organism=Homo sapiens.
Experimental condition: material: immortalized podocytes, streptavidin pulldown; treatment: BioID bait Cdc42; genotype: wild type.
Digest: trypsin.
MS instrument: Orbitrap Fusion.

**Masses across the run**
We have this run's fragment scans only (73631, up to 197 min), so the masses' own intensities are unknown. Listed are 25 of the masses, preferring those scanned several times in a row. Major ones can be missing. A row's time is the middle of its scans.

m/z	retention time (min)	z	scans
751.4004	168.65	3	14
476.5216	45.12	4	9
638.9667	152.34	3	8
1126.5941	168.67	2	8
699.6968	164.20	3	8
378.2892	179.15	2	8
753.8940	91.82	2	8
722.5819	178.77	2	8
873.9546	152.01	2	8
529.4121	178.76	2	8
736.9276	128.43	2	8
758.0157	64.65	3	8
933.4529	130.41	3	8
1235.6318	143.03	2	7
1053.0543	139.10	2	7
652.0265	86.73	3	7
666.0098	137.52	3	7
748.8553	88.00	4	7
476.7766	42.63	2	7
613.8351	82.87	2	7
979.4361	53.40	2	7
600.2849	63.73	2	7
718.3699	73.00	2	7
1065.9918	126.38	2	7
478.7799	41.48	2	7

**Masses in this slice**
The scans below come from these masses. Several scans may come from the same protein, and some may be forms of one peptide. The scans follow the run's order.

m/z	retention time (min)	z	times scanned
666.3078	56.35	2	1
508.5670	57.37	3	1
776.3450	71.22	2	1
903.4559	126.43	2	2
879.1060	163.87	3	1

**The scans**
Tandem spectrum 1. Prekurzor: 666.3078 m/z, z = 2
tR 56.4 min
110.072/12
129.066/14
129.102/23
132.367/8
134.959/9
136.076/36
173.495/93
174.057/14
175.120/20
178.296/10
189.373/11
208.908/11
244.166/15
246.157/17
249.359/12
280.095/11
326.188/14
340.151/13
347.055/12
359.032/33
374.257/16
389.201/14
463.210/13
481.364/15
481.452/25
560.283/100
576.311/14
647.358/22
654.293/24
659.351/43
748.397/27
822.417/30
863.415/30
Fragment assignments: 175.120 [y1], 576.311 [y5], 748.397 [y7], 340.151 [b3]
Leading candidate: [Gln->pyro-Glu]-QDIEDTASDAKR
How sure: near certain
From: DNA-binding protein RFX5 (RFX5, P48382)

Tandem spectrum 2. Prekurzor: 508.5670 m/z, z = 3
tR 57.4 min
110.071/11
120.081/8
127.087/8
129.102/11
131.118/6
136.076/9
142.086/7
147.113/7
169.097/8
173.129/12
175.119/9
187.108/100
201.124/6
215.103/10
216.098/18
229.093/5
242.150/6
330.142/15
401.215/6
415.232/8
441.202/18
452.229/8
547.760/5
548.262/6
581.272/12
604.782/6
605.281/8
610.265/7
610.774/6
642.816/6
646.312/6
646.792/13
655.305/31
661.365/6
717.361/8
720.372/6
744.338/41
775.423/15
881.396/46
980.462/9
Fragment assignments: 175.119 [y1], 452.229 [y3], 581.272 [y4], 744.338 [y5], 881.396 [y6], 441.202 [y6++], 980.462 [y7], 547.760 [y8++], 604.782 [y9++], 655.305 [y10++], 215.103 [b2], 646.792 [y10-NH3++], 187.108 [a2], 173.129 [int. VT-CO], 201.124 [int. VT], 216.098 [int. TN], 229.093 [int. NN], 330.142 [int. TNN], 110.071 [immonium H], 136.076 [immonium Y], 548.262 [y8++ isotope], 605.281 [y9++ isotope]
Leading candidate: DVTNNVHYENYR
How sure: near certain
From: Septin-7 (SEPTIN7, Q16181)

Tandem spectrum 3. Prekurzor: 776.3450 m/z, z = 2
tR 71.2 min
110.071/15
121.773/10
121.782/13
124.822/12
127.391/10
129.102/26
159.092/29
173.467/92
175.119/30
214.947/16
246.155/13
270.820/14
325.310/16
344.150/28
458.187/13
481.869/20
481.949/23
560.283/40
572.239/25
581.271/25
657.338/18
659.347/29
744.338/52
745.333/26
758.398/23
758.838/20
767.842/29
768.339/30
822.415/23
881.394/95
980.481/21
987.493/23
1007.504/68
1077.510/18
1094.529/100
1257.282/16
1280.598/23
Compared with scan 2, the neutral mass is about 28.00 Da heavier. Recurring here: that scan's y1, y4, y5, y6 and y7.
Fragment assignments: 175.119 [y1], 581.271 [y4], 744.338 [y5], 881.394 [y6], 980.481 [y7], 1094.529 [y8], 344.150 [b3], 458.187 [b4], 572.239 [b5], 767.842 [parent-NH3++], 110.071 [immonium H], 768.339 [parent-NH3++ isotope]
Leading candidate: [Formyl]-DVTNNVHYENYR
How sure: very likely
From: Septin-7 (SEPTIN7, Q16181)

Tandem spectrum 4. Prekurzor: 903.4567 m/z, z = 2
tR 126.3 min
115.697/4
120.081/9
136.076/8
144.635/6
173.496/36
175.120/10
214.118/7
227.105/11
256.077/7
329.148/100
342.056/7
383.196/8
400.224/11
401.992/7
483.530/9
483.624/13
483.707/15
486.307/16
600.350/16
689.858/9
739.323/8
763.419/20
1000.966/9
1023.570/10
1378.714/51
Fragment assignments: 175.120 [y1], 486.307 [y4], 600.350 [y5], 763.419 [y6], 1023.570 [y8], 1378.714 [y11], 689.858 [y11++], 214.118 [b2], 329.148 [b3], 227.105 [int. PE], 120.081 [immonium F], 136.076 [immonium Y]
Leading candidate: VNDVPEEFLYNPLTR
How sure: near certain
From: Protein transport protein Sec24A (SEC24A, O95486)

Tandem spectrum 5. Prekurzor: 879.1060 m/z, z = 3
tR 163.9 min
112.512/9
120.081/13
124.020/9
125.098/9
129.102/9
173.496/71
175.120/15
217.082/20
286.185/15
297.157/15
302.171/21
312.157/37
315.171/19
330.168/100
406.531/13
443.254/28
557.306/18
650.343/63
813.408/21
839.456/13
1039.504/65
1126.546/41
Fragment assignments: 175.120 [y1], 650.343 [y6], 813.408 [y7], 1039.504 [y9], 1126.546 [y10], 217.082 [b2], 330.168 [b3], 443.254 [b4], 312.157 [b3-H2O], 302.171 [a3], 297.157 [int. INS-H2O], 315.171 [int. INS], 120.081 [immonium F]
Leading candidate: [Formyl]-STLINSLFLTDLYSPEYPGPSHR
How sure: long shot
From: Septin-7 (SEPTIN7, Q16181), if the peptide is right

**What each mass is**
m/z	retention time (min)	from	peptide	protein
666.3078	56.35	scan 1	[Gln->pyro-Glu]-QDIEDTASDAKR	RFX5
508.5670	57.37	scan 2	DVTNNVHYENYR	SEPTIN7
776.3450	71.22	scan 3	[Formyl]-DVTNNVHYENYR	SEPTIN7
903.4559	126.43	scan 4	VNDVPEEFLYNPLTR	SEC24A
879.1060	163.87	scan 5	[Formyl]-STLINSLFLTDLYSPEYPGPSHR (only a guess)	SEPTIN7, if the peptide is right